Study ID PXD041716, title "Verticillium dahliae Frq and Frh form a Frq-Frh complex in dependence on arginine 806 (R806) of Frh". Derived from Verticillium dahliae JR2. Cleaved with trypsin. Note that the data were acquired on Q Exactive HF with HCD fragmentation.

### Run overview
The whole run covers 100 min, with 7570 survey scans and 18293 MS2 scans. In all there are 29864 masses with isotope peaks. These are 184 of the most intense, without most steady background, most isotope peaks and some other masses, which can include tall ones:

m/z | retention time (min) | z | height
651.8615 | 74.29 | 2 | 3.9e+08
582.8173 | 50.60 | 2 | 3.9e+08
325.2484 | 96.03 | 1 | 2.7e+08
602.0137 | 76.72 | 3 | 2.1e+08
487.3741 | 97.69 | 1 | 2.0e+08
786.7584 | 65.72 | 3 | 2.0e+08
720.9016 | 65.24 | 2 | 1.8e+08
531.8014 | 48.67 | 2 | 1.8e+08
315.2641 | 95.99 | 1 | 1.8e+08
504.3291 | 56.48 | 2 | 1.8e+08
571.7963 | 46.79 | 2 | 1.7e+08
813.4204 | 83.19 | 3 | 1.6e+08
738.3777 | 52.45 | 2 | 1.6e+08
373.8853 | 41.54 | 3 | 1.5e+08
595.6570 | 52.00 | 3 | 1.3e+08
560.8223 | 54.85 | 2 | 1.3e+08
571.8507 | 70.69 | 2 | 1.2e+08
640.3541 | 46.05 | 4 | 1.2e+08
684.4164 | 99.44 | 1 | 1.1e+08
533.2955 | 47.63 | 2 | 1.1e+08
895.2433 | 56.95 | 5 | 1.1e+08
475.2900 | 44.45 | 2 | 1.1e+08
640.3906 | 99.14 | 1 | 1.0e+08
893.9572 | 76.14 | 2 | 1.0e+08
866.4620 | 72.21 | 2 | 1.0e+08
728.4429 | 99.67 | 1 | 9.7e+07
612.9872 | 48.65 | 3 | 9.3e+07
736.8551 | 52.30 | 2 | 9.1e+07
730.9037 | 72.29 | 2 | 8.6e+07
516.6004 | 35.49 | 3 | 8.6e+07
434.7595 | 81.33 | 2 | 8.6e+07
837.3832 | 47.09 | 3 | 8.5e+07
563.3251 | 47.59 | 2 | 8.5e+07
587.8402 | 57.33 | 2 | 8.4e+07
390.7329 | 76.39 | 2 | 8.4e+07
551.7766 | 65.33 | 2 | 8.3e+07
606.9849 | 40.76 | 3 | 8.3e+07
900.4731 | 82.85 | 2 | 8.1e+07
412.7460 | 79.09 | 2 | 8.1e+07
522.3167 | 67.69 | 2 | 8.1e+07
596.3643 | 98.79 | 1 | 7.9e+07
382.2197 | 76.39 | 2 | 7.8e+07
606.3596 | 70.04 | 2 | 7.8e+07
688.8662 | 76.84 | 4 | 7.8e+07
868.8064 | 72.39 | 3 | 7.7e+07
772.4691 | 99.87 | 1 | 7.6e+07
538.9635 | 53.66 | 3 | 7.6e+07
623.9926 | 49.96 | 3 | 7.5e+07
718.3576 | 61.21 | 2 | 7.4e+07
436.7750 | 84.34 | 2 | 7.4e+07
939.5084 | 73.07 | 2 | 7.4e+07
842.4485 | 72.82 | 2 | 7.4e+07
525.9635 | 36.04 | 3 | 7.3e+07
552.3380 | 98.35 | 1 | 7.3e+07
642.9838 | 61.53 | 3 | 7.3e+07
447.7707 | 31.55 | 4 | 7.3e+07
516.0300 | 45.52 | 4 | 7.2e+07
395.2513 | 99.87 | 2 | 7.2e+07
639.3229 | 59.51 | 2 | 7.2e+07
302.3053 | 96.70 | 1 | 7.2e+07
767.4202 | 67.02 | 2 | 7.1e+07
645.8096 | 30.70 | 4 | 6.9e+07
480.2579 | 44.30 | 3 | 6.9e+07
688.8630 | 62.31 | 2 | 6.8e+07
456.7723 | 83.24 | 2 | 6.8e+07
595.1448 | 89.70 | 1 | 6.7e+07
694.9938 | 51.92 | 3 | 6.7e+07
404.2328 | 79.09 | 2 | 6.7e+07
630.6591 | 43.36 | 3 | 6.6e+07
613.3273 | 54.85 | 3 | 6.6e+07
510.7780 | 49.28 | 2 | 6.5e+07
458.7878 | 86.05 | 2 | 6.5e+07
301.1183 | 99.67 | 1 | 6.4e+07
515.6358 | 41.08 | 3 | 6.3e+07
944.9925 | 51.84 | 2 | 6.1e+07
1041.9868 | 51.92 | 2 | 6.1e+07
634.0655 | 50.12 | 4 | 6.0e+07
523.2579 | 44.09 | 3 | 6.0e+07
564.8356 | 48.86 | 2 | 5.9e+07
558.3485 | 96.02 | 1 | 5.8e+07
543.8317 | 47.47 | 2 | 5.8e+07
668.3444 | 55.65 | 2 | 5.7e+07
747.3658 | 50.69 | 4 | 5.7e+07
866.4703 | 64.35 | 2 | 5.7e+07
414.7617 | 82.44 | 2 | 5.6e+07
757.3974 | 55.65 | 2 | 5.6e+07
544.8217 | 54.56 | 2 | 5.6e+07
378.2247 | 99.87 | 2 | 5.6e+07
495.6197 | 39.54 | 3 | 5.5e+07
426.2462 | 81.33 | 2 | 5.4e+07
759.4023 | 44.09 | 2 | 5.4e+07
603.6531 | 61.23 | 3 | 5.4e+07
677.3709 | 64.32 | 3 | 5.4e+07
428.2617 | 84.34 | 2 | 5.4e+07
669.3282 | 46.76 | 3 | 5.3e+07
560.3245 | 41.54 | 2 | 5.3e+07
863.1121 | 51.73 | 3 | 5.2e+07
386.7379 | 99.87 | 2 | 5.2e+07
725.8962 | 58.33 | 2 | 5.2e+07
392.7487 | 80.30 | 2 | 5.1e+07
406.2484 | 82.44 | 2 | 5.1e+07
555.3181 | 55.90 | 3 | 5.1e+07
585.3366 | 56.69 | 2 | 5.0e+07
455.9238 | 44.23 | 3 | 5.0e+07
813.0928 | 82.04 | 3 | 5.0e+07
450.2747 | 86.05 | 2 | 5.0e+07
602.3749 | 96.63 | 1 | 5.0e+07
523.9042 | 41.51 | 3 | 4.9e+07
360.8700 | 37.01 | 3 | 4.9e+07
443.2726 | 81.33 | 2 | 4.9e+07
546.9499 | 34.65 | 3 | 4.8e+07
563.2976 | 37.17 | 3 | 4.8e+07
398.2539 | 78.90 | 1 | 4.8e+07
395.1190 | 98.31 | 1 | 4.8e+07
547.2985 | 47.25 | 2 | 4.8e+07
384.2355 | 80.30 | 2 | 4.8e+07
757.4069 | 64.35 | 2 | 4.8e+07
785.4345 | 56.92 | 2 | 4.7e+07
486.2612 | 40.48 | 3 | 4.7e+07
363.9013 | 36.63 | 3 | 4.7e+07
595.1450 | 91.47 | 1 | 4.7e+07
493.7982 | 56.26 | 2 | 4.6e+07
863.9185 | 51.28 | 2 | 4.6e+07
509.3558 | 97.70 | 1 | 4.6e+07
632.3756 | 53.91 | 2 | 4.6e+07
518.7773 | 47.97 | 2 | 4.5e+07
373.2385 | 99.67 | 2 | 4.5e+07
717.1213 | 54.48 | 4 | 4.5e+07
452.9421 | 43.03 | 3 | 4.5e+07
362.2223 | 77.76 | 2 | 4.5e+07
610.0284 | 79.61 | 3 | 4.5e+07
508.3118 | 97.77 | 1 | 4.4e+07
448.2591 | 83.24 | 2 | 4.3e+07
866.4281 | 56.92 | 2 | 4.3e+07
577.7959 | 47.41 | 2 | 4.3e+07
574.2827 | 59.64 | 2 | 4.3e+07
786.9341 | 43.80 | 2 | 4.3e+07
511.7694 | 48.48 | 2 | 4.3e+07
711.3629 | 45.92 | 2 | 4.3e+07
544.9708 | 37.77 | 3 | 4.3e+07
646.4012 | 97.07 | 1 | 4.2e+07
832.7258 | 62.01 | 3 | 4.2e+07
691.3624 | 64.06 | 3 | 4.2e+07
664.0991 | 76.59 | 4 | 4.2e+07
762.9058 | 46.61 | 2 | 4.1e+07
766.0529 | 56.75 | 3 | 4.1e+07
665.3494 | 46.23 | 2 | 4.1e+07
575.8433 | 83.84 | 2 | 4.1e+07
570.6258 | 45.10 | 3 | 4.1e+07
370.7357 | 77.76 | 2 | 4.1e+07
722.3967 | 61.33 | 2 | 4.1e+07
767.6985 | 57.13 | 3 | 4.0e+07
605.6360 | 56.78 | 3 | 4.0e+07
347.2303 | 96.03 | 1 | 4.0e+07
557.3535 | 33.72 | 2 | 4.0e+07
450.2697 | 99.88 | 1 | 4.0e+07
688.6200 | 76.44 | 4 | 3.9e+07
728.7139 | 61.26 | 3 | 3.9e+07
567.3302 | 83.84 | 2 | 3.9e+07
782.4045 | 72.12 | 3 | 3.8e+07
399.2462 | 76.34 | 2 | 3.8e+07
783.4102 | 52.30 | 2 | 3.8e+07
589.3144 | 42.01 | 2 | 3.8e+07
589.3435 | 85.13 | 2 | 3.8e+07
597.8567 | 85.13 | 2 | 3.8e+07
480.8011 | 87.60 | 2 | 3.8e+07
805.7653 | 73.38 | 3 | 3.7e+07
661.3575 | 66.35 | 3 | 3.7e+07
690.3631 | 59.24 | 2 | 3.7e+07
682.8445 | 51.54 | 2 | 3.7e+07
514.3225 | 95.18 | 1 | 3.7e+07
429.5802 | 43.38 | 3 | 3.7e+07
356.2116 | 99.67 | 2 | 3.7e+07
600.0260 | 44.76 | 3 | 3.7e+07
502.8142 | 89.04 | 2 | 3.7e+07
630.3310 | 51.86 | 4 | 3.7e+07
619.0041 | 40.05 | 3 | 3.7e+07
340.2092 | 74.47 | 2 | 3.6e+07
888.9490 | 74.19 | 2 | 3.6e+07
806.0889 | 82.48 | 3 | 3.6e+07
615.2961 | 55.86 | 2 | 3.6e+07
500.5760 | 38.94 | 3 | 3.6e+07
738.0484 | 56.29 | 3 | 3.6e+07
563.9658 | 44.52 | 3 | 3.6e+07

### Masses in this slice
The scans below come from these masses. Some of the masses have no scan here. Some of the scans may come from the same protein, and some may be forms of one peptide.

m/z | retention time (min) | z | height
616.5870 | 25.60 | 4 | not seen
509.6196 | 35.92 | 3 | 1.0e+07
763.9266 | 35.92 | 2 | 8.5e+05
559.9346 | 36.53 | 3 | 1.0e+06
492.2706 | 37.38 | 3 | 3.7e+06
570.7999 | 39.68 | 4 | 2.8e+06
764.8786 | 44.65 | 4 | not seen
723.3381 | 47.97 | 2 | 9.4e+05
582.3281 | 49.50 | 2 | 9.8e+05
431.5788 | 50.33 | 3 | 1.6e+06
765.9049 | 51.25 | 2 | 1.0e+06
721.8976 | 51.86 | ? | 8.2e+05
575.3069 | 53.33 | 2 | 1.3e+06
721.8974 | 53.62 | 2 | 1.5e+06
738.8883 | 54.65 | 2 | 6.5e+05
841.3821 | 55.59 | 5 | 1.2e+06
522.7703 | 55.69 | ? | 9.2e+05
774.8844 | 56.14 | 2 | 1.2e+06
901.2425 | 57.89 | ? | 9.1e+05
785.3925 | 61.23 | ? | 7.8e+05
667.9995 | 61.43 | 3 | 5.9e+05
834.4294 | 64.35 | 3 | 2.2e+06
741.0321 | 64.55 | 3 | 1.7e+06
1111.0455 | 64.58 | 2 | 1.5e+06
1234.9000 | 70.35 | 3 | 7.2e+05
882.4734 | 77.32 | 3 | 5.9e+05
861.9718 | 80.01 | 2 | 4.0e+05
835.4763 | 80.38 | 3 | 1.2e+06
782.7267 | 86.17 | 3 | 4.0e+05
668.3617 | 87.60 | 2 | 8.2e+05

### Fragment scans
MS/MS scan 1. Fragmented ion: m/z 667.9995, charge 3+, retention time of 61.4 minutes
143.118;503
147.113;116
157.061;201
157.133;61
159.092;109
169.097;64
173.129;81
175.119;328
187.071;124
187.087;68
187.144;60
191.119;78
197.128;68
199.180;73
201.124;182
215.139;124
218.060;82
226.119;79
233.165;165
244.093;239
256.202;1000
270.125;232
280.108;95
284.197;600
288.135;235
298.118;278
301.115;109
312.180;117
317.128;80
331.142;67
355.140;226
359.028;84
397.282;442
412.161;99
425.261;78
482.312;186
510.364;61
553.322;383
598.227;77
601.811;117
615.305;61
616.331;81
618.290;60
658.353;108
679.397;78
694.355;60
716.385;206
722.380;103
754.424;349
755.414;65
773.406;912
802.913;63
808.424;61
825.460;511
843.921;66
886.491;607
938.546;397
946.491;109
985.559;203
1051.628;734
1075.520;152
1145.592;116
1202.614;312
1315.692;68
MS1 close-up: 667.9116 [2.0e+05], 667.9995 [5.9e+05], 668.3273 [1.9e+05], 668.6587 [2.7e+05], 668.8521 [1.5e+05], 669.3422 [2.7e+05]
Sequence: EWGGEGALGC[Carbamidomethyl]VLGYGALHR
Confidence in the match: 90%
Peaks accounted for:
- y1, 175.12
- y2, 312.18
- y3, 425.26
- y5, 553.32
- y6, 716.39
- y7, 773.41
- y8, 886.49
- y9, 985.56
- y10, 1145.59
- y11, 1202.61
- y11++, 601.81
- y12, 1315.69
- y12++, 658.35
- y14++, 722.38
- y17++, 843.92
- b2-H2O, 298.12
- b3-H2O, 355.14
- b4-H2O, 412.16
- b6-H2O, 598.23
- a2, 288.14
- int. GGE, 244.09
- int. GGEG, 301.12
- int. GC[Carbamidomethyl]V, 317.13
- int. LGC[Carbamidomethyl], 331.14
- W immonium, 159.09

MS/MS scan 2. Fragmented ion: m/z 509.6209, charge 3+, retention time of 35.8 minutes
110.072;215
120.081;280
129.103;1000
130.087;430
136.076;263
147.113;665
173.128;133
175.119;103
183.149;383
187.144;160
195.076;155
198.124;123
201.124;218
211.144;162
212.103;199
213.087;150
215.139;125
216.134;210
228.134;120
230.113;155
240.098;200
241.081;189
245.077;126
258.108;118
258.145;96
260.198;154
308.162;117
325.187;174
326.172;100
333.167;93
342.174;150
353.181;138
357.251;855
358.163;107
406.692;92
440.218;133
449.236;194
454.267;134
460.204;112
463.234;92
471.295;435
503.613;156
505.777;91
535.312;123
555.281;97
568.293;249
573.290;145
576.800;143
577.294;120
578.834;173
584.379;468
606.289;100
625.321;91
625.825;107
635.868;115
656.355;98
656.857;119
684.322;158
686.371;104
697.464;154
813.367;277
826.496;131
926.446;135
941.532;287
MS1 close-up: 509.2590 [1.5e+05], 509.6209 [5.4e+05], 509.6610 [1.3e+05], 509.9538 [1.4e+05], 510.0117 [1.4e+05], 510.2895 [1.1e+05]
Sequence: QEISKDELLNPIK
Confidence in the match: 99%
Peaks accounted for:
- y1, 147.11
- y2, 260.20
- y3, 357.25
- y4, 471.30
- y5, 584.38
- y6, 697.46
- y7, 826.50
- y8, 941.53
- y9++, 535.31
- y10++, 578.83
- b2, 258.11
- y1-H2O, 129.10
- y1-NH3, 130.09
- y4-NH3, 454.27
- b2-H2O, 240.10
- b2-NH3, 241.08
- b3-H2O, 353.18
- b4-H2O, 440.22
- b6-NH3, 684.32
- b6-H2O++, 342.17
- b7-NH3, 813.37
- b7-H2O++, 406.69
- b8-NH3, 926.45
- b8-H2O++, 463.23
- b10-H2O++, 576.80
- b10-NH3++, 577.29
- b11-H2O++, 625.32
- b11-NH3++, 625.83
- a2, 230.11
- parent-H2O+++, 503.61
- int. IS-CO, 173.13
- int. PI-CO, 183.15
- int. SK-H2O, 198.12
- int. IS, 201.12
- int. PI, 211.14
- int. NP, 212.10
- int. SK, 216.13
- int. LN, 228.13
- int. DE, 245.08
- int. LNP, 325.19
- int. DEL, 358.16
- int. SKDE, 460.20

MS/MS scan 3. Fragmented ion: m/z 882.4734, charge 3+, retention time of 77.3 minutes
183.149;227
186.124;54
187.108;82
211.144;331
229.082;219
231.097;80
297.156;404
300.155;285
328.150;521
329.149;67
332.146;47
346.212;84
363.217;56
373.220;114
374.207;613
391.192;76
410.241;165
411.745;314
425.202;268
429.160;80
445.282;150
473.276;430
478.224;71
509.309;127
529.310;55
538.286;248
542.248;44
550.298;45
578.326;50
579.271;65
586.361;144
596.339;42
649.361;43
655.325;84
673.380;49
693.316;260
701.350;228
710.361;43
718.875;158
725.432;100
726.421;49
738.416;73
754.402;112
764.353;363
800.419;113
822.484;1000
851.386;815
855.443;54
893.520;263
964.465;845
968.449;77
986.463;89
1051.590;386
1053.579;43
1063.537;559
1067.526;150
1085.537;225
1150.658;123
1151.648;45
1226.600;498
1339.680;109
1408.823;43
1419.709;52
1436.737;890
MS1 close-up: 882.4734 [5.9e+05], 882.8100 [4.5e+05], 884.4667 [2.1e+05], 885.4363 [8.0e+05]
Sequence: TETPSEDLLVPAQLVSAAPPVGVPTR with an M+1 precursor
Confidence in the match: 45%
Runners-up: TETPSEDLLVPAQ[Deamidated]LVSAAPPVGVPTR, 45%
The extra dalton could be deamidation or an isotope peak.
Fragments explained for the leading candidate:
- y3, 373.22
- y5, 529.31
- y7, 725.43
- y7++, 363.22
- y8, 822.48
- y8++, 411.75
- y9, 893.52
- y11, 1051.59
- y12, 1150.66
- b2, 231.10
- b3, 332.15
- b9, 986.46
- b10, 1085.54
- b9-H2O, 968.45
- b10-H2O, 1067.53
- int. PAQ, 297.16
- int. ETP, 328.15
- int. PAQL, 410.24
- int. PSED, 429.16
- int. PAQLV, 509.31
- int. PSEDL, 542.25
- int. PAQLVS, 596.34
- int. PSEDLL, 655.33

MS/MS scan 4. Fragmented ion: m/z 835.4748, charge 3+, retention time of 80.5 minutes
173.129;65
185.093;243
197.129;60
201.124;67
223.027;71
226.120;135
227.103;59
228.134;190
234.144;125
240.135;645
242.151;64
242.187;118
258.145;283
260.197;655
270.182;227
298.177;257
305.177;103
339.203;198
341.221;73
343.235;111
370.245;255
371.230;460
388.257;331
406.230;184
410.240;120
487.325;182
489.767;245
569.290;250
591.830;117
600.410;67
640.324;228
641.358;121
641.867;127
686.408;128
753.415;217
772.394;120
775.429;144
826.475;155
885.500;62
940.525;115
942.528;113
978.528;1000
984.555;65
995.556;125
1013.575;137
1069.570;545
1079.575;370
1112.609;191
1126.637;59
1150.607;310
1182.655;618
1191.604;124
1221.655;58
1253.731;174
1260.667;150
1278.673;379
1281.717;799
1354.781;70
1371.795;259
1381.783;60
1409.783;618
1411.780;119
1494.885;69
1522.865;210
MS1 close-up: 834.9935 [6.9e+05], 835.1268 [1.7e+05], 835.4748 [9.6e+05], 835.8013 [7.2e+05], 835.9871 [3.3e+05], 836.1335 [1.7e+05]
Sequence: GSIINTASVVALVGAATPQLAYTASK with an M+1 precursor
Confidence in the match: 90%
Peaks accounted for:
- y2, 234.14
- y4, 406.23
- y5, 569.29
- y6, 640.32
- y7, 753.42
- y9, 978.53
- y9++, 489.77
- y10, 1079.58
- y11, 1150.61
- y12, 1221.66
- y13, 1278.67
- b3, 258.15
- b4, 371.23
- b10, 942.53
- b11, 1013.58
- b12, 1126.64
- y13-H2O, 1260.67
- b3-H2O, 240.14
- b11-H2O, 995.56
- a4, 343.24
- int. VGA, 228.13
- int. VVA, 270.18
- int. PQL, 339.20
- int. IIN, 341.22
- int. PQLA, 410.24

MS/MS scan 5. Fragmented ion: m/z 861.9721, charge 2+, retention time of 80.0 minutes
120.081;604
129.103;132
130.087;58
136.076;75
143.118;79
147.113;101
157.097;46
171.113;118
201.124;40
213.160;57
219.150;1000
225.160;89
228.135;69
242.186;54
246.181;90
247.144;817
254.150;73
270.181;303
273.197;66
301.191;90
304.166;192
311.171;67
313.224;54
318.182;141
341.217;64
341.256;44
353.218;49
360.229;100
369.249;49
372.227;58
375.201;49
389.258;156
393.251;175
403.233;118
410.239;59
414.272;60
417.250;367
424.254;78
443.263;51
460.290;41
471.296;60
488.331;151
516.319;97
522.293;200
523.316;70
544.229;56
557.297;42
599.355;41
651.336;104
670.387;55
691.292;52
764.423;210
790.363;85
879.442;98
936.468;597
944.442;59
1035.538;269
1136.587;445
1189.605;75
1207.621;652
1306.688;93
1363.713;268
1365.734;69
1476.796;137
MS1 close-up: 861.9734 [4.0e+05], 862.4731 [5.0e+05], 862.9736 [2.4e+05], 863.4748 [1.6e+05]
Sequence: FVLGVATVGDLEEFVK
Confidence in the match: 99%
Peaks accounted for:
- y1, 147.11
- y2, 246.18
- y3, 393.25
- y4, 522.29
- y5, 651.34
- y6, 764.42
- y7, 879.44
- y8, 936.47
- y9, 1035.54
- y10, 1136.59
- y11, 1207.62
- y12, 1306.69
- y13, 1363.71
- y14, 1476.80
- b2, 247.14
- b3, 360.23
- b4, 417.25
- b5, 516.32
- y1-H2O, 129.10
- y1-NH3, 130.09
- y11-H2O, 1189.61
- b7-H2O, 670.39
- a2, 219.15
- a4, 389.26
- int. LG-CO, 143.12
- int. GV, 157.10
- int. LG, 171.11
- int. TV, 201.12
- int. VL, 213.16
- int. GVA, 228.14
- int. VLG, 270.18
- int. LGVA, 341.22
- int. VLGV, 369.25
- F immonium, 120.08

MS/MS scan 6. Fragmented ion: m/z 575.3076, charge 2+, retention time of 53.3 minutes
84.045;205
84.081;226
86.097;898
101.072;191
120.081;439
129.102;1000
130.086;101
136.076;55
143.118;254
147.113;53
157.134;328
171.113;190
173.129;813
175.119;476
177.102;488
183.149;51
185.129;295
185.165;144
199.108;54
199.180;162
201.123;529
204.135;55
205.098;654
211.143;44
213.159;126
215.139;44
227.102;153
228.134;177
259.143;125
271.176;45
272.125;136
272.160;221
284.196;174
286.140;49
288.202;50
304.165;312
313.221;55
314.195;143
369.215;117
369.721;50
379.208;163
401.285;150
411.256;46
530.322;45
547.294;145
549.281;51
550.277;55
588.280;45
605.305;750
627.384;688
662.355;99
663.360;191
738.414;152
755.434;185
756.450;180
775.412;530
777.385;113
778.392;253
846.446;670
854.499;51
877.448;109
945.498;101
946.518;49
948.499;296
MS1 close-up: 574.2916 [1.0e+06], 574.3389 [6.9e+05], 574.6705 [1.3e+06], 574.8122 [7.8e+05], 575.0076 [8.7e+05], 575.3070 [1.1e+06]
Sequence: GFVAGLPEGFR
Confidence in the match: 99%
Peaks accounted for:
- y1, 175.12
- y3, 379.21
- y5, 605.31
- y7, 775.41
- y8, 846.45
- b2, 205.10
- b3, 304.17
- y5-NH3, 588.28
- a2, 177.10
- int. VAG, 228.13
- E-H2O immonium, 84.05
- L/I immonium, 86.10
- F immonium, 120.08

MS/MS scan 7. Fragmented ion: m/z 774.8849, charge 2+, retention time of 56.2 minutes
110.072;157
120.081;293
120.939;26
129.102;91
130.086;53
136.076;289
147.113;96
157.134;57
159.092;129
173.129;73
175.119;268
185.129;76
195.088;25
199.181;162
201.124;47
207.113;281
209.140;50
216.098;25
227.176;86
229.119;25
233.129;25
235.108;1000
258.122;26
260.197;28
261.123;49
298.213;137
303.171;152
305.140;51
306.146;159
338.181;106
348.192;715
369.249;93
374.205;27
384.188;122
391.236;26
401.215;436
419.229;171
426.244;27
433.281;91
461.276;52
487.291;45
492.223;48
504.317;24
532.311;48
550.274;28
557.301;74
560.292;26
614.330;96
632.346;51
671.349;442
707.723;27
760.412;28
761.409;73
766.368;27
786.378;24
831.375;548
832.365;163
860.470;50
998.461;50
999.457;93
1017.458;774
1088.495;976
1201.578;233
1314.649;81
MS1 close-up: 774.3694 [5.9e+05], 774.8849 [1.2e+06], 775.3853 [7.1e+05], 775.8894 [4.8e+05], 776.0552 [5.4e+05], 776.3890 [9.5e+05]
Sequence: YALIAWC[Carbamidomethyl]GGGVPER
Confidence in the match: 99%
Peaks accounted for:
- y1, 175.12
- y3, 401.22
- y5, 557.30
- y6, 614.33
- y7, 671.35
- y8, 831.38
- y9, 1017.46
- y10, 1088.50
- y11, 1201.58
- b2, 235.11
- b3, 348.19
- b4, 461.28
- b5, 532.31
- y3-NH3, 384.19
- a2, 207.11
- a4, 433.28
- a5, 504.32
- parent-NH3++, 766.37
- int. AL-CO, 157.13
- int. AL, 185.13
- int. LI-CO, 199.18
- int. LI, 227.18
- int. AW, 258.12
- int. ALI, 298.21
- int. ALIA, 369.25
- Y immonium, 136.08
- W immonium, 159.09

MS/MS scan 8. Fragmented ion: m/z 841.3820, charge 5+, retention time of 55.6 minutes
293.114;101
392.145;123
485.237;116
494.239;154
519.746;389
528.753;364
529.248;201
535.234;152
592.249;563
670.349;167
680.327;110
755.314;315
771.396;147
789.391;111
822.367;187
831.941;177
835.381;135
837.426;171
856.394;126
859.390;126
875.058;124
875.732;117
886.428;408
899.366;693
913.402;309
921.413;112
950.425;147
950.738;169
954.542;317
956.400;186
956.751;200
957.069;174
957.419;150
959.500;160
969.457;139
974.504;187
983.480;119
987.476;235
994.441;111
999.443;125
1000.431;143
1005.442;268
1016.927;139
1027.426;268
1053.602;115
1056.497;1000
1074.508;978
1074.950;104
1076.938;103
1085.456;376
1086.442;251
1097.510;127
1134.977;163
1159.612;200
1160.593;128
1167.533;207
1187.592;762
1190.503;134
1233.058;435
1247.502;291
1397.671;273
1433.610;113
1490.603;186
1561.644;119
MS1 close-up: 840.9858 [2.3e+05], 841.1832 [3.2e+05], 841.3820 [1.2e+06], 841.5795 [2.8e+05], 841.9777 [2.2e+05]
Sequence: DGVRLETDTSIFEDGTPVVHNYGHAGWGYQGSYGC[Carbamidomethyl]AER with an M+2 precursor
Confidence in the match: 99%
Peaks accounted for:
- y4, 535.23
- y5, 592.25
- y6, 755.31
- y8, 899.37
- y9, 1027.43
- y10, 1190.50
- y11, 1247.50
- y12, 1433.61
- y13, 1490.60
- y14, 1561.64
- y18++, 1016.93
- y19++, 1085.46
- y20++, 1134.98
- y22++, 1233.06
- y22+++, 822.37
- y24+++, 875.06
- y25+++, 913.40
- y26+++, 956.40
- y27+++, 1005.44
- b6, 670.35
- b7, 771.40
- b8, 886.43
- b9, 987.48
- b9++, 494.24
- b10, 1074.51
- b11, 1187.59
- y19-NH3++, 1076.94
- b9-H2O, 969.46
- b9-H2O++, 485.24
- b10-H2O, 1056.50
- b10-H2O++, 528.75
- b10-NH3++, 529.25
- int. FED, 392.15

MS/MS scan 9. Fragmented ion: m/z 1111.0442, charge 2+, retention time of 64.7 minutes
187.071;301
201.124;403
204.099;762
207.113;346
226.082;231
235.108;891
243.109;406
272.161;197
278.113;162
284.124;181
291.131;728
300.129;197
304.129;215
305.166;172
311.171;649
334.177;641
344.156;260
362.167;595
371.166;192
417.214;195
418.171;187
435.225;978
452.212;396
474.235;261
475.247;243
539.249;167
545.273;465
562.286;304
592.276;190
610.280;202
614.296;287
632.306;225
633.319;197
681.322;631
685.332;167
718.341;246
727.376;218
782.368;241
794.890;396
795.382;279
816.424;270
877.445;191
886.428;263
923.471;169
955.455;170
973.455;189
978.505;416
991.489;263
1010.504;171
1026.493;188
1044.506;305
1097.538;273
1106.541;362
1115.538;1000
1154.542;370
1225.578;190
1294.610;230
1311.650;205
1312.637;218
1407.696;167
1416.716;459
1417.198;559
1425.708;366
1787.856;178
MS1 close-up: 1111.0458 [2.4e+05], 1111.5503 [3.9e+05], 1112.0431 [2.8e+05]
Sequence: AYVTPEGPASAAPVNYASLASGQ
Confidence in the match: 99%
Peaks accounted for:
- y2, 204.10
- y3, 291.13
- y4, 362.17
- y5, 475.25
- y6, 562.29
- y7, 633.32
- y11, 1106.54
- b2, 235.11
- b3, 334.18
- b4, 435.23
- b7, 718.34
- b9, 886.43
- b10, 973.46
- b11, 1044.51
- b12, 1115.54
- b14, 1311.65
- b15, 1425.71
- y2-NH3, 187.07
- y4-H2O, 344.16
- y10-H2O, 991.49
- b4-H2O, 417.21
- b10-H2O, 955.46
- b11-H2O, 1026.49
- b12-H2O, 1097.54
- b15-H2O, 1407.70
- a2, 207.11
- int. VT, 201.12
- int. ASL, 272.16
- int. NY, 278.11
- int. PEG, 284.12
- int. PVN, 311.17
- int. PEGPA, 452.21
- int. PVNY, 474.24
- int. PEGPAS, 539.25
- int. PVNYA, 545.27
- int. PVNYAS, 632.31

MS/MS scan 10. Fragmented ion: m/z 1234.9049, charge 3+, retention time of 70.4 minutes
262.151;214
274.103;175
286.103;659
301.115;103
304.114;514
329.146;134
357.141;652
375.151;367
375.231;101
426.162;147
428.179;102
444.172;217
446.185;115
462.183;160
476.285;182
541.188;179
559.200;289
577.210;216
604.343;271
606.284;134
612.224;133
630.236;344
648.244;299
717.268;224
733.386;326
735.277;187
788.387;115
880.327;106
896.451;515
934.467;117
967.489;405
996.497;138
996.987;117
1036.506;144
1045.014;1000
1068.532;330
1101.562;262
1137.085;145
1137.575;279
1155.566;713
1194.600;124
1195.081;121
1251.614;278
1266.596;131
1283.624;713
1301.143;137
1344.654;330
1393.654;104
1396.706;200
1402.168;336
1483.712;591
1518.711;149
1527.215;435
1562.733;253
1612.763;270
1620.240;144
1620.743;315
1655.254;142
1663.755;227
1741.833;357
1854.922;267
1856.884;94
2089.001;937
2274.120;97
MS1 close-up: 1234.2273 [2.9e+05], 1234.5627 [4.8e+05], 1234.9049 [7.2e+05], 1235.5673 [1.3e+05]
Sequence: SDTASDASYDSVNDALPHLEESIQSTAYEQTLSR with an M+2 precursor
Confidence in the match: 99%
Peaks accounted for:
- y2, 262.15
- y3, 375.23
- y4, 476.29
- y5, 604.34
- y6, 733.39
- y7, 896.45
- y8, 967.49
- y9, 1068.53
- y10, 1155.57
- y11, 1283.62
- y12, 1396.71
- y13, 1483.71
- y14, 1612.76
- y15, 1741.83
- y16, 1854.92
- y17++, 996.50
- y18, 2089.00
- y18++, 1045.01
- y19++, 1101.56
- y20++, 1137.09
- y21++, 1194.60
- y22++, 1251.61
- y23++, 1301.14
- y24++, 1344.65
- y25++, 1402.17
- y27++, 1527.22
- y28++, 1562.73
- y29++, 1620.24
- b3, 304.11
- b4, 375.15
- b5, 462.18
- b6, 577.21
- b7, 648.24
- b8, 735.28
- b31++, 1663.76
- y10-H2O, 1137.58
- y11-NH3, 1266.60
- y18-NH3++, 1036.51
- y25-NH3++, 1393.65
- y27-NH3++, 1518.71
- y30-NH3++, 1655.25
- b3-H2O, 286.10
- b4-H2O, 357.14
- b5-H2O, 444.17
- b6-H2O, 559.20
- b7-H2O, 630.24
- b8-H2O, 717.27
- b9-H2O, 880.33
- int. ASD, 274.10
- int. NDA, 301.12
- int. VND, 329.15
- int. PHLEE, 606.28
- y29++ M+1, 1620.74

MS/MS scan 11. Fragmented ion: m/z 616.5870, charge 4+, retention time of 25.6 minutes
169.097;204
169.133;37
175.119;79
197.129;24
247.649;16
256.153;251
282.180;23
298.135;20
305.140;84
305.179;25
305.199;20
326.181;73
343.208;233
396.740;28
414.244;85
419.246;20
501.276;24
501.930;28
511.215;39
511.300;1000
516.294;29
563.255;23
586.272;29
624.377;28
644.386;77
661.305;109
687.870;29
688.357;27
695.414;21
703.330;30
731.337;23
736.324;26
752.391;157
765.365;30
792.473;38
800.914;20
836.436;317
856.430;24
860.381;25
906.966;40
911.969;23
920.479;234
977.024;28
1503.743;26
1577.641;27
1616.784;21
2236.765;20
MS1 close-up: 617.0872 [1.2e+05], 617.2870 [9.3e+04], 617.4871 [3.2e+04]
Sequence: KPPHALPAEPAHQEPAPALPAPAR
Confidence in the match: 90%
Peaks accounted for:
- y1, 175.12
- y3, 343.21
- y4, 414.24
- y5, 511.30
- y5++, 256.15
- y6, 624.38
- y7, 695.41
- y8, 792.47
- y8++, 396.74
- b6, 644.39
- b13++, 687.87
- b14, 1503.74
- b14++, 752.39
- b14+++, 501.93
- b15++, 800.91
- b16++, 836.44
- b18++, 920.48
- b19++, 977.02
- y3-NH3, 326.18
- b3-H2O, 305.20
- b18-NH3++, 911.97
- int. PA, 169.10
- int. ALP, 282.18
- int. PPHAL, 516.29
- int. PAHQE, 563.26

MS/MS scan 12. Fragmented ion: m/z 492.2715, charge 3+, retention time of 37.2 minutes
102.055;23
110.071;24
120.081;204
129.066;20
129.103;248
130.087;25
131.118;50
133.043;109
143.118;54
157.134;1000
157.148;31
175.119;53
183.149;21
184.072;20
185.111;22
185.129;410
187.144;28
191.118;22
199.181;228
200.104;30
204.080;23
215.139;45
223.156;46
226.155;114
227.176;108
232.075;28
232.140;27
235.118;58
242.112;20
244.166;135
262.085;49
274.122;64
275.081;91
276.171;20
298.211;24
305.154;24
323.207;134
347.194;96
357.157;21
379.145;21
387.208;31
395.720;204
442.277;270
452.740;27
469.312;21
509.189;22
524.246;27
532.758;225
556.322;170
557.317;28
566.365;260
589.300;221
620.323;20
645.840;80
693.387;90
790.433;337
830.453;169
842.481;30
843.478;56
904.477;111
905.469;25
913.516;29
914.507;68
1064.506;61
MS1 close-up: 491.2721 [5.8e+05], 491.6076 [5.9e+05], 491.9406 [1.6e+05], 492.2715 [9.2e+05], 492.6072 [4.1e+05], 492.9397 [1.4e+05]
Sequence: ALILC[Carbamidomethyl]NPHNPLGR
Confidence in the match: 99%
Peaks accounted for:
- y1, 175.12
- y2, 232.14
- y4, 442.28
- y5, 556.32
- y6, 693.39
- y6++, 347.19
- y7, 790.43
- y7++, 395.72
- y8, 904.48
- y8++, 452.74
- y9, 1064.51
- y9++, 532.76
- y10++, 589.30
- y11++, 645.84
- b2, 185.13
- b3, 298.21
- y7-NH3++, 387.21
- y9-NH3++, 524.25
- a2, 157.13
- int. LI-CO, 199.18
- int. LI, 227.18
- int. PH, 235.12
- int. LC[Carbamidomethyl], 274.12
- int. C[Carbamidomethyl]N, 275.08
- int. C[Carbamidomethyl]NPH, 509.19
- H immonium, 110.07
- C(cam) immonium, 133.04

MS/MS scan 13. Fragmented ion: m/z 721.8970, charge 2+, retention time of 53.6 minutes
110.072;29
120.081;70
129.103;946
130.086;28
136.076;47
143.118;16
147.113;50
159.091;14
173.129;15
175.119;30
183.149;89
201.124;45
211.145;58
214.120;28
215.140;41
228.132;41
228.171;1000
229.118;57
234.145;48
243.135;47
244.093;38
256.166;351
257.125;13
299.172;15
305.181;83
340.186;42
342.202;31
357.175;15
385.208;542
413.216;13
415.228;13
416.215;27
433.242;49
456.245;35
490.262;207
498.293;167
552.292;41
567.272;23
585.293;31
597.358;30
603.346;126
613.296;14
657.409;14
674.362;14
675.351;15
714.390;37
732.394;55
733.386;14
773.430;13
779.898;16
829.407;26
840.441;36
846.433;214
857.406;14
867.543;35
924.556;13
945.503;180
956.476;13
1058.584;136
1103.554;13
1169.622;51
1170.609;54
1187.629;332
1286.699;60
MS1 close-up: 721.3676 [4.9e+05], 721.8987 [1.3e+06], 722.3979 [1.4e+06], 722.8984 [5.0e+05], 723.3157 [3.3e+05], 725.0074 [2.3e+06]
Sequence: [Carbamidomethyl]-VVELVNELGQASK
Confidence in the match: 85%
Peaks accounted for:
- y1, 147.11
- y2, 234.15
- y3, 305.18
- y4, 433.24
- y5, 490.26
- y6, 603.35
- y7, 732.39
- y8, 846.43
- y9, 945.50
- y10, 1058.58
- y11, 1187.63
- y12, 1286.70
- b2, 256.17
- b3, 385.21
- b4, 498.29
- b5, 597.36
- b7, 840.44
- y1-NH3, 130.09
- y4-H2O, 415.23
- y4-NH3, 416.22
- y8-NH3, 829.41
- y11-H2O, 1169.62
- y11-NH3, 1170.61
- a1, 129.10
- a2, 228.17
- int. VE-CO, 201.12
- int. VN, 214.12
- int. EL-CO, 215.14
- int. VE, 229.12
- int. EL, 243.14
- int. NE, 244.09
- int. GQA, 257.13
- int. LGQ, 299.17
- int. VEL, 342.20
- int. NEL, 357.18
- int. ELVN, 456.25

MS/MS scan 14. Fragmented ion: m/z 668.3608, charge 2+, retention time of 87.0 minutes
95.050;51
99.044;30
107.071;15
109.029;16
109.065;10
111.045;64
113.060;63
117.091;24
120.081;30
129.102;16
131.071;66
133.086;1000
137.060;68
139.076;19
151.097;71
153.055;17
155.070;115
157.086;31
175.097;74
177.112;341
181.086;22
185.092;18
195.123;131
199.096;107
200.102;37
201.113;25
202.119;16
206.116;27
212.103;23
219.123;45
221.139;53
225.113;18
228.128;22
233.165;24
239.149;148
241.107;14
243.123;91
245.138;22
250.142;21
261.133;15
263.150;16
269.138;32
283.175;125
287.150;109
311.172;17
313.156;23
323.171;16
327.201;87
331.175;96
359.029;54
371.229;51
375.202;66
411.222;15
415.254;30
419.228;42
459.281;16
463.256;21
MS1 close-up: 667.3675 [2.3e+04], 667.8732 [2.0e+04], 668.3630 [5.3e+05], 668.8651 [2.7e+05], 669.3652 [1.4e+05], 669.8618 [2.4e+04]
Sequence: no confident match

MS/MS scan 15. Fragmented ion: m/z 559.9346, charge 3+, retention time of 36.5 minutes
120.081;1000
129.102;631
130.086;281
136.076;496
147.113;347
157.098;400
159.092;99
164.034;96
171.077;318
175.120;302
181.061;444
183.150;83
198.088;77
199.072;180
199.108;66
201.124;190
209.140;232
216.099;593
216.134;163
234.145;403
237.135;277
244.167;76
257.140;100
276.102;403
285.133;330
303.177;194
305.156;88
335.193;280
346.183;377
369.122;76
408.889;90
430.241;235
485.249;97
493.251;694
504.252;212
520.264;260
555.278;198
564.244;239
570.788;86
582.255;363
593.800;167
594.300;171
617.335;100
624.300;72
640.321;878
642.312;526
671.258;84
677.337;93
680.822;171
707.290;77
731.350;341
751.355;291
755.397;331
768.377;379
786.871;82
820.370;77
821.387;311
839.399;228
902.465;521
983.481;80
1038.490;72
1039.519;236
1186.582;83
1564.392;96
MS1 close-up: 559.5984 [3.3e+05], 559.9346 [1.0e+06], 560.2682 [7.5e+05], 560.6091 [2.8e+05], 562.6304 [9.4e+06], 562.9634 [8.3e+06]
Sequence: HVEESLGSAQFFGNR
Confidence in the match: 99%
Peaks accounted for:
- y1, 175.12
- y3, 346.18
- y4, 493.25
- y5, 640.32
- y6, 768.38
- y9, 983.48
- b2, 237.14
- b5, 582.26
- b8, 839.40
- b10, 1038.49
- y6-NH3, 751.36
- b5-H2O, 564.24
- b6-H2O, 677.34
- b8-H2O, 821.39
- a2, 209.14
- int. GSA-H2O, 198.09
- int. GSA, 216.10
- F immonium, 120.08

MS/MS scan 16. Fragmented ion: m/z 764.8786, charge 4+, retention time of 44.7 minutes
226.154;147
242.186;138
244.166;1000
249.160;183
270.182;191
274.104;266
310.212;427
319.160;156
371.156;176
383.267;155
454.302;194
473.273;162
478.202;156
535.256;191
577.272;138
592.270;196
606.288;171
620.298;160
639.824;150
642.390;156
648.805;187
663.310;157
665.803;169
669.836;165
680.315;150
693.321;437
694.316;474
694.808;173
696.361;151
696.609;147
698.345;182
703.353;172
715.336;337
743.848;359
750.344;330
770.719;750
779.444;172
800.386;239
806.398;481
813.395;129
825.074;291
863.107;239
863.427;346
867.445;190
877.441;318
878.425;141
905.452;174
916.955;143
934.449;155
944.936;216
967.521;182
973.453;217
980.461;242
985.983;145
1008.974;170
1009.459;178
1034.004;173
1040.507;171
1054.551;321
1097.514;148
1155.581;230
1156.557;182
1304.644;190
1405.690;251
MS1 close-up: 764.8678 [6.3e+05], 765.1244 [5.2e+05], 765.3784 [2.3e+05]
Sequence: SDAPVLYPNEHVSAAVTSYSSTHSTPLPK with an M+1 precursor
Confidence in the match: 65%
Runners-up: SDAPVLYPN[Deamidated]EHVSAAVTSYSSTHSTPLPK, 20%
The extra dalton could be deamidation or an isotope peak.
Fragments explained for the leading candidate:
- y2, 244.17
- y4, 454.30
- y6, 642.39
- y7, 779.44
- y9, 967.52
- y10, 1054.55
- y12, 1304.64
- y13, 1405.69
- y13++, 703.35
- y17++, 867.45
- y22++, 1155.58
- y22+++, 770.72
- y23+++, 825.07
- y26++++, 696.36
- b3, 274.10
- b4, 371.16
- y2-H2O, 226.15
- int. PVL, 310.21
- int. PVLY, 473.27
- int. PNEH, 478.20
- int. PNEHV, 577.27
- y26++++ M+1, 696.61

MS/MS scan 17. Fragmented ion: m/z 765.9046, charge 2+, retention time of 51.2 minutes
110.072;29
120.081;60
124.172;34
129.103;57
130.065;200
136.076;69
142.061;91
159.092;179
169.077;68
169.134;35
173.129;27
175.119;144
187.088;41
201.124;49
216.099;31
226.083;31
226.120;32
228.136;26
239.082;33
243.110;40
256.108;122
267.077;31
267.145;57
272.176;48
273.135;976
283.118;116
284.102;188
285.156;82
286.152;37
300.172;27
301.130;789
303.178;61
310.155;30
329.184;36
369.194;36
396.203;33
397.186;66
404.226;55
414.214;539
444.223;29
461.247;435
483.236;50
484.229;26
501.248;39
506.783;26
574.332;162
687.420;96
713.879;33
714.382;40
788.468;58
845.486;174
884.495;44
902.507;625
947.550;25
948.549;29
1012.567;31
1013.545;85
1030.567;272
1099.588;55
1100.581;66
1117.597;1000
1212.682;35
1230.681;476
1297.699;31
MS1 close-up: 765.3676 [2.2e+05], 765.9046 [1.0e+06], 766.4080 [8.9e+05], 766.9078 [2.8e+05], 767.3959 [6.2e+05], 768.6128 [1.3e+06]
Sequence: NWLSQGGTLIGTQR
Confidence in the match: 99%
Peaks accounted for:
- y1, 175.12
- y2, 303.18
- y3, 404.23
- y4, 461.25
- y5, 574.33
- y6, 687.42
- y7, 788.47
- y8, 845.49
- y9, 902.51
- y10, 1030.57
- y11, 1117.60
- y12, 1230.68
- b2, 301.13
- b3, 414.21
- b4, 501.25
- y2-NH3, 286.15
- y4-NH3, 444.22
- y9-H2O, 884.50
- y10-NH3, 1013.55
- y10-H2O++, 506.78
- y11-H2O, 1099.59
- y11-NH3, 1100.58
- y12-H2O, 1212.68
- b2-H2O, 283.12
- b2-NH3, 284.10
- b3-H2O, 396.20
- b3-NH3, 397.19
- b4-H2O, 483.24
- a2, 273.14
- int. LS-CO, 173.13
- int. LS, 201.12
- int. SQ, 216.10
- int. QGG, 243.11
- int. WL-CO, 272.18
- int. WL, 300.17
- int. LSQ, 329.18
- W immonium, 159.09

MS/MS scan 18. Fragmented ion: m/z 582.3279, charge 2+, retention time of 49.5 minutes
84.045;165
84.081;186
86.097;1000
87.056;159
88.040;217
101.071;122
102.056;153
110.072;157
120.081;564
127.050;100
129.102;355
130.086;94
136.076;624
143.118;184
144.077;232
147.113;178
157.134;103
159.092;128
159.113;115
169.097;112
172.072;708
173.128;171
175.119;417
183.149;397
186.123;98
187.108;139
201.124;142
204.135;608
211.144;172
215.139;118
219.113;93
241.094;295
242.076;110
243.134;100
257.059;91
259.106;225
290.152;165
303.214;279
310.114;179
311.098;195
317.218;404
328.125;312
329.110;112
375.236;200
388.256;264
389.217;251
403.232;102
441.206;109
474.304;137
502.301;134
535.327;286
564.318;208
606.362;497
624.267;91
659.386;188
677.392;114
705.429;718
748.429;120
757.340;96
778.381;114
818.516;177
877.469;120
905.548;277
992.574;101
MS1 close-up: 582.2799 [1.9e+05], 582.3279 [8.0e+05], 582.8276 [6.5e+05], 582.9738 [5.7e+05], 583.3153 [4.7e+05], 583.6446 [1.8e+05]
Sequence: NGSSIVAFAIGK
Confidence in the match: 99%
Peaks accounted for:
- y1, 147.11
- y2, 204.14
- y3, 317.22
- y4, 388.26
- y5, 535.33
- y6, 606.36
- y7, 705.43
- y8, 818.52
- y9, 905.55
- y10, 992.57
- b2, 172.07
- b3, 259.11
- y1-H2O, 129.10
- y1-NH3, 130.09
- y2-H2O, 186.12
- y2-NH3, 187.11
- b3-H2O, 241.09
- b3-NH3, 242.08
- b4-H2O, 328.13
- b4-NH3, 329.11
- b5-H2O, 441.21
- a1, 87.06
- a2, 144.08
- int. SI-CO, 173.13
- int. SI, 201.12
- int. AF, 219.11
- int. AFA, 290.15
- int. VAFA, 389.22
- int. AFAI, 403.23
- K-NH3 immonium, 84.08
- L/I immonium, 86.10
- F immonium, 120.08

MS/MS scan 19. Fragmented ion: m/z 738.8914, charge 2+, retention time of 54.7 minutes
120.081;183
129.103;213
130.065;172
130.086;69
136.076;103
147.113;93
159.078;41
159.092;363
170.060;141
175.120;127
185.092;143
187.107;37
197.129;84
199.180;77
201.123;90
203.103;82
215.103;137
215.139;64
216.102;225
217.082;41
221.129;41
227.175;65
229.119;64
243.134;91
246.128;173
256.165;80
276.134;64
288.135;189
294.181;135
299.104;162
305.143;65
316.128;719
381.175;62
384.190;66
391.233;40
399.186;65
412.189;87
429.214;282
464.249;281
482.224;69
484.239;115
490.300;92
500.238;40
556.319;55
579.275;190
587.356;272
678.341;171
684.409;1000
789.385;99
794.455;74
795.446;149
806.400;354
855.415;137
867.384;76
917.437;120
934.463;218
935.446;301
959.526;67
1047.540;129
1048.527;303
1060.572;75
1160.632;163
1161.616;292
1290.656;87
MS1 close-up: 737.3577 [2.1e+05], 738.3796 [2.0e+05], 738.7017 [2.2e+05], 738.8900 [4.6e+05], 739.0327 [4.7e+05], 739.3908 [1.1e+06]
Sequence: VDTTTFQPPPVFK
Confidence in the match: 99%
Peaks accounted for:
- y1, 147.11
- y2, 294.18
- y4, 490.30
- y5, 587.36
- y6, 684.41
- y8, 959.53
- y9, 1060.57
- y10, 1161.62
- b2, 215.10
- y1-H2O, 129.10
- y1-NH3, 130.09
- y7-NH3, 795.45
- b4-H2O, 399.19
- b5-H2O, 500.24
- a2, 187.11
- int. PPPV, 391.23
- F immonium, 120.08

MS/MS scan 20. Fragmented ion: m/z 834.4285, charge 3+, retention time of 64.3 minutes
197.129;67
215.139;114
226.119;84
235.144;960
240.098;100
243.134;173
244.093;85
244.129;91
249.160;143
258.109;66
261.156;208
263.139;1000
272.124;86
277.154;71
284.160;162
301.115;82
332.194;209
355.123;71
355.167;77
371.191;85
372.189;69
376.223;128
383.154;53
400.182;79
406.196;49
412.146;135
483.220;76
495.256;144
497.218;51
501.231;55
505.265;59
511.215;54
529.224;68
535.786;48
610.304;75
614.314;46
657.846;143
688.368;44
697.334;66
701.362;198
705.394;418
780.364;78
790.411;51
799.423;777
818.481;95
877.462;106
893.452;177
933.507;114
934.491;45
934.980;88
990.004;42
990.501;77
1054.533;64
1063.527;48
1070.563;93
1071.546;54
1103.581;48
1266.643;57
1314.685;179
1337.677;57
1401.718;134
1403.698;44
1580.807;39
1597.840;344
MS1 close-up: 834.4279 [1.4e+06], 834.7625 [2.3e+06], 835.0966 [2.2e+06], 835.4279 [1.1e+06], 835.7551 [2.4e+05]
Sequence: VYIEQDGVPVSPFHDIPLYANK
Confidence in the match: 99%
Peaks accounted for:
- y2, 261.16
- y3, 332.19
- y4, 495.26
- y6, 705.39
- y7, 818.48
- y8, 933.51
- y9, 1070.56
- y9++, 535.79
- y11, 1314.69
- y11++, 657.85
- y12, 1401.72
- y12++, 701.36
- y14, 1597.84
- y14++, 799.42
- y16++, 877.46
- y17++, 934.98
- y19++, 1063.53
- b2, 263.14
- b3, 376.22
- b4, 505.27
- y2-NH3, 244.13
- y6-NH3, 688.37
- y14-NH3, 1580.81
- y14-H2O++, 790.41
- y18-H2O++, 990.00
- y18-NH3++, 990.50
- y19-H2O++, 1054.53
- b12-H2O, 1266.64
- a2, 235.14
- int. VP, 197.13
- int. IE-CO, 215.14
- int. EQ-H2O, 240.10
- int. IE, 243.13
- int. QD, 244.09
- int. YI-CO, 249.16
- int. EQ, 258.11
- int. DGV, 272.12
- int. YI, 277.15
- int. PVS, 284.16
- int. QDG, 301.12
- int. IEQ, 371.19
- int. QDGV, 400.18
- int. YIE, 406.20
- int. PFHD, 497.22

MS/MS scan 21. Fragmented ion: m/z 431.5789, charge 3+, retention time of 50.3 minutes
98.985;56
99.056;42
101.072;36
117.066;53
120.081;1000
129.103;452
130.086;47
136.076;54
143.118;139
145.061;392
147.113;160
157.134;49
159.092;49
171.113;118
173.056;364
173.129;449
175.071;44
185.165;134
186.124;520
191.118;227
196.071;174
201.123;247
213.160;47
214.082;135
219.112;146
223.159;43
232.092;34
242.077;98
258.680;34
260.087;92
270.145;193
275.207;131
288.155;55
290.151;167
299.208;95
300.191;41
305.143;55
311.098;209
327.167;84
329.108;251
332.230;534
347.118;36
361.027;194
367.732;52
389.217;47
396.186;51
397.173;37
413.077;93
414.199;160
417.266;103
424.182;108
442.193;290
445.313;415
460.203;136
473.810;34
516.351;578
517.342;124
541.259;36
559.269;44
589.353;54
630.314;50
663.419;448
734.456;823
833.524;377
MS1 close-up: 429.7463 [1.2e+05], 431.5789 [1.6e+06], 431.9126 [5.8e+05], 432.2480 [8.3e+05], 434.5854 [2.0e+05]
Sequence: N[Deamidated]GSSIVAFAIGKK
Confidence in the match: 99%
Peaks accounted for:
- y1, 147.11
- y2, 275.21
- y3, 332.23
- y4, 445.31
- y4++, 223.16
- y5, 516.35
- y5++, 258.68
- y6, 663.42
- y7, 734.46
- y7++, 367.73
- y8, 833.52
- y8++, 417.27
- y9++, 473.81
- y12++, 589.35
- b2, 173.06
- b3, 260.09
- b4, 347.12
- b5, 460.20
- b6, 559.27
- b7, 630.31
- y1-H2O, 129.10
- y1-NH3, 130.09
- b3-H2O, 242.08
- b4-H2O, 329.11
- b5-H2O, 442.19
- b6-H2O, 541.26
- a2, 145.06
- a3, 232.09
- int. VA-CO, 143.12
- int. VA, 171.11
- int. SI-CO, 173.13
- int. SS, 175.07
- int. IV-CO, 185.17
- int. GK, 186.12
- int. AF-CO, 191.12
- int. SI, 201.12
- int. IV, 213.16
- int. AF, 219.11
- int. SSI-H2O, 270.15
- int. SSI, 288.16
- int. AFA, 290.15
- int. IGK, 299.21
- int. SIV, 300.19
- int. VAFA, 389.22
- F immonium, 120.08

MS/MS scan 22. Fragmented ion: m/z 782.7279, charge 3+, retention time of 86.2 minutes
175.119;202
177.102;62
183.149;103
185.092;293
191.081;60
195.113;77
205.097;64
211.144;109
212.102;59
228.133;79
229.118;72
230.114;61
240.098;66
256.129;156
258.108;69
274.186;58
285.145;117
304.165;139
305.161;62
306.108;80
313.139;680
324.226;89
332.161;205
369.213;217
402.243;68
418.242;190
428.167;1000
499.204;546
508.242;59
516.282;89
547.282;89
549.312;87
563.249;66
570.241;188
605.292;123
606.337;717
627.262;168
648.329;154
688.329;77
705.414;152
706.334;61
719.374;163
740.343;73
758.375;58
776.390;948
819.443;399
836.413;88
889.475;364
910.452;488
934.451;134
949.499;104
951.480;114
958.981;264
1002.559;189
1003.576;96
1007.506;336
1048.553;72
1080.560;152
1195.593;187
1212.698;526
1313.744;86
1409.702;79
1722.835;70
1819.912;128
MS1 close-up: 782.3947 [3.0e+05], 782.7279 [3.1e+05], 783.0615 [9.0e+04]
Sequence: unassigned

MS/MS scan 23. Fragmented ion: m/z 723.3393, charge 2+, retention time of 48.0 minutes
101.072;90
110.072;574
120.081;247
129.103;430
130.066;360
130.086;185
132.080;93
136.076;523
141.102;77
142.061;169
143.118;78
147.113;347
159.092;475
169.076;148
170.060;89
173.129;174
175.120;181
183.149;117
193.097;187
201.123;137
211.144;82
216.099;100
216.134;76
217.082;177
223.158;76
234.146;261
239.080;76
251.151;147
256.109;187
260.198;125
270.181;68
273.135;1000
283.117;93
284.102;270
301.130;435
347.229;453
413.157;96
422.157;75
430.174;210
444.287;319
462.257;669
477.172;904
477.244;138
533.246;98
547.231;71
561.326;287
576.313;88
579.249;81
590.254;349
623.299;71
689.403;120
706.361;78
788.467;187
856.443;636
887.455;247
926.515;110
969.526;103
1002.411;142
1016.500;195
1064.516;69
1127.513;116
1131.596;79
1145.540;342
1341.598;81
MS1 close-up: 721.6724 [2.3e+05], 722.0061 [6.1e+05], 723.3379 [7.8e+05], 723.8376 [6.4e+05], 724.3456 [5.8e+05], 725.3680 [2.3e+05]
Sequence: NWEEYYVN[Deamidated]SIK
Confidence in the match: 99%
Peaks accounted for:
- y1, 147.11
- y2, 260.20
- y3, 347.23
- y4, 462.26
- y5, 561.33
- y7, 887.46
- y8, 1016.50
- y9, 1145.54
- b2, 301.13
- b3, 430.17
- y1-H2O, 129.10
- y1-NH3, 130.09
- b2-H2O, 283.12
- b2-NH3, 284.10
- a2, 273.14
- int. SI-CO, 173.13
- int. SI, 201.12
- int. EEY, 422.16
- Y immonium, 136.08
- W immonium, 159.09

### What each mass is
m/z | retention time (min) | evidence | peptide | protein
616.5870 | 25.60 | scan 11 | KPPHALPAEPAHQEPAPALPAPAR | EDC4-like protein pdc1 beta-propeller domain-containing protein (A0A444S1U3)
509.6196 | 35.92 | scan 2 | QEISKDELLNPIK | Inorganic pyrophosphatase (A0A2J8CCJ2)
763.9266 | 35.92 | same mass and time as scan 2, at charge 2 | QEISKDELLNPIK | Inorganic pyrophosphatase (A0A2J8CCJ2)
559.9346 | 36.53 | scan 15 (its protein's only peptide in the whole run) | HVEESLGSAQFFGNR | Adenylyl cyclase-associated protein (A0A366PSA8) (rests on one peptide)
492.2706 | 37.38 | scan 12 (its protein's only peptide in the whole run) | ALILC[Carbamidomethyl]NPHNPLGR | Aminotransferase class I/classII large domain-containing protein (A0AA44WN09) (rests on one peptide)
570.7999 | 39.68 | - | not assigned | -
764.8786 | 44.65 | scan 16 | SDAPVLYPNEHVSAAVTSYSSTHSTPLPK with an M+1 precursor (uncertain) | Uncharacterized protein (A0A2J8BXI0)
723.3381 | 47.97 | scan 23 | NWEEYYVN[Deamidated]SIK | Activator of Hsp90 ATPase AHSA1-like N-terminal domain-containing protein (A0A2J8EUH5)
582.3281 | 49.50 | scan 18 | NGSSIVAFAIGK | aspartyl aminopeptidase (A0AA44WB38)
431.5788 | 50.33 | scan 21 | N[Deamidated]GSSIVAFAIGKK | aspartyl aminopeptidase (A0AA44WB38)
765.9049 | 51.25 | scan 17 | NWLSQGGTLIGTQR | ATP-dependent 6-phosphofructokinase (A0A2J8BVE9)
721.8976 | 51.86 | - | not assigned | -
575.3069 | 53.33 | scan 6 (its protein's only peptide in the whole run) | GFVAGLPEGFR | NADP-dependent L-serine/L-allo-threonine dehydrogenase ydfG (A0A2J8F028) (rests on one peptide)
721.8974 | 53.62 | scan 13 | [Carbamidomethyl]-VVELVNELGQASK | D-amino-acid oxidase (A0A444RSA9)
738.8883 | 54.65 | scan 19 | VDTTTFQPPPVFK | Dolichyl-diphosphooligosaccharide--protein glycosyltransferase subunit 1 (A0A2J8E4Q9)
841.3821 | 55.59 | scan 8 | DGVRLETDTSIFEDGTPVVHNYGHAGWGYQGSYGC[Carbamidomethyl]AER with an M+2 precursor | D-amino-acid oxidase (A0A444RSA9)
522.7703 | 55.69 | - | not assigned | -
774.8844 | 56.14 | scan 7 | YALIAWC[Carbamidomethyl]GGGVPER | Uncharacterized protein (A0AA45ALK4)
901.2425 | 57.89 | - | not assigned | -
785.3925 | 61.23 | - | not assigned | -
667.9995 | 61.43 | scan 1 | EWGGEGALGC[Carbamidomethyl]VLGYGALHR | PDZ GRASP-type domain-containing protein (A0A2J8DEB8)
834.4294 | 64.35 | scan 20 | VYIEQDGVPVSPFHDIPLYANK | Inorganic pyrophosphatase (A0A2J8CCJ2)
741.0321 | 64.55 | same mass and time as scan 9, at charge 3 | AYVTPEGPASAAPVNYASLASGQ | 3-oxoacyl-[acyl-carrier-protein] reductase (A0A366NFM8)
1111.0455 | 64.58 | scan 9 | AYVTPEGPASAAPVNYASLASGQ | 3-oxoacyl-[acyl-carrier-protein] reductase (A0A366NFM8)
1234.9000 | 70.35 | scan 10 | SDTASDASYDSVNDALPHLEESIQSTAYEQTLSR with an M+2 precursor | aspartyl aminopeptidase (A0AA44WB38)
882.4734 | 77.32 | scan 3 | TETPSEDLLVPAQLVSAAPPVGVPTR with an M+1 precursor (uncertain) | PDZ GRASP-type domain-containing protein (A0A2J8DEB8)
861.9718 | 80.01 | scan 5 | FVLGVATVGDLEEFVK | Cystathionine beta-synthase (A0A2J8CY50)
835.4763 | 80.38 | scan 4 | GSIINTASVVALVGAATPQLAYTASK with an M+1 precursor | 3-oxoacyl-[acyl-carrier-protein] reductase (A0A366NFM8)
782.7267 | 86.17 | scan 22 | not assigned | -
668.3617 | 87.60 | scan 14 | not assigned | -

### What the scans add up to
- Scans 1 and 3: 2 peptides of PDZ GRASP-type domain-containing protein (BJF96_g7520, A0A2J8DEB8). These scans cover residues 188-206 and 262-287 of its 348 residues.
- Scans 2 and 20: 2 peptides of Inorganic pyrophosphatase (BJF96_g1998, A0A2J8CCJ2). These scans cover residues 20-41 and 60-72 of its 290 residues.
- Scans 4 and 9: 2 peptides of 3-oxoacyl-[acyl-carrier-protein] reductase (BJF96_g6287, A0A366NFM8). These scans cover residues 152-177 and 269-291 of its 291 residues.
- Scans 8 and 13: 2 peptides of D-amino-acid oxidase (VDGE_09915, A0A444RSA9). These scans cover residues 307-357 of its 360 residues.
- Scans 10, 18 and 21: 3 peptides of aspartyl aminopeptidase (BJF96_g8900, A0AA44WB38). These scans cover residues 60-72 and 330-363 of its 499 residues.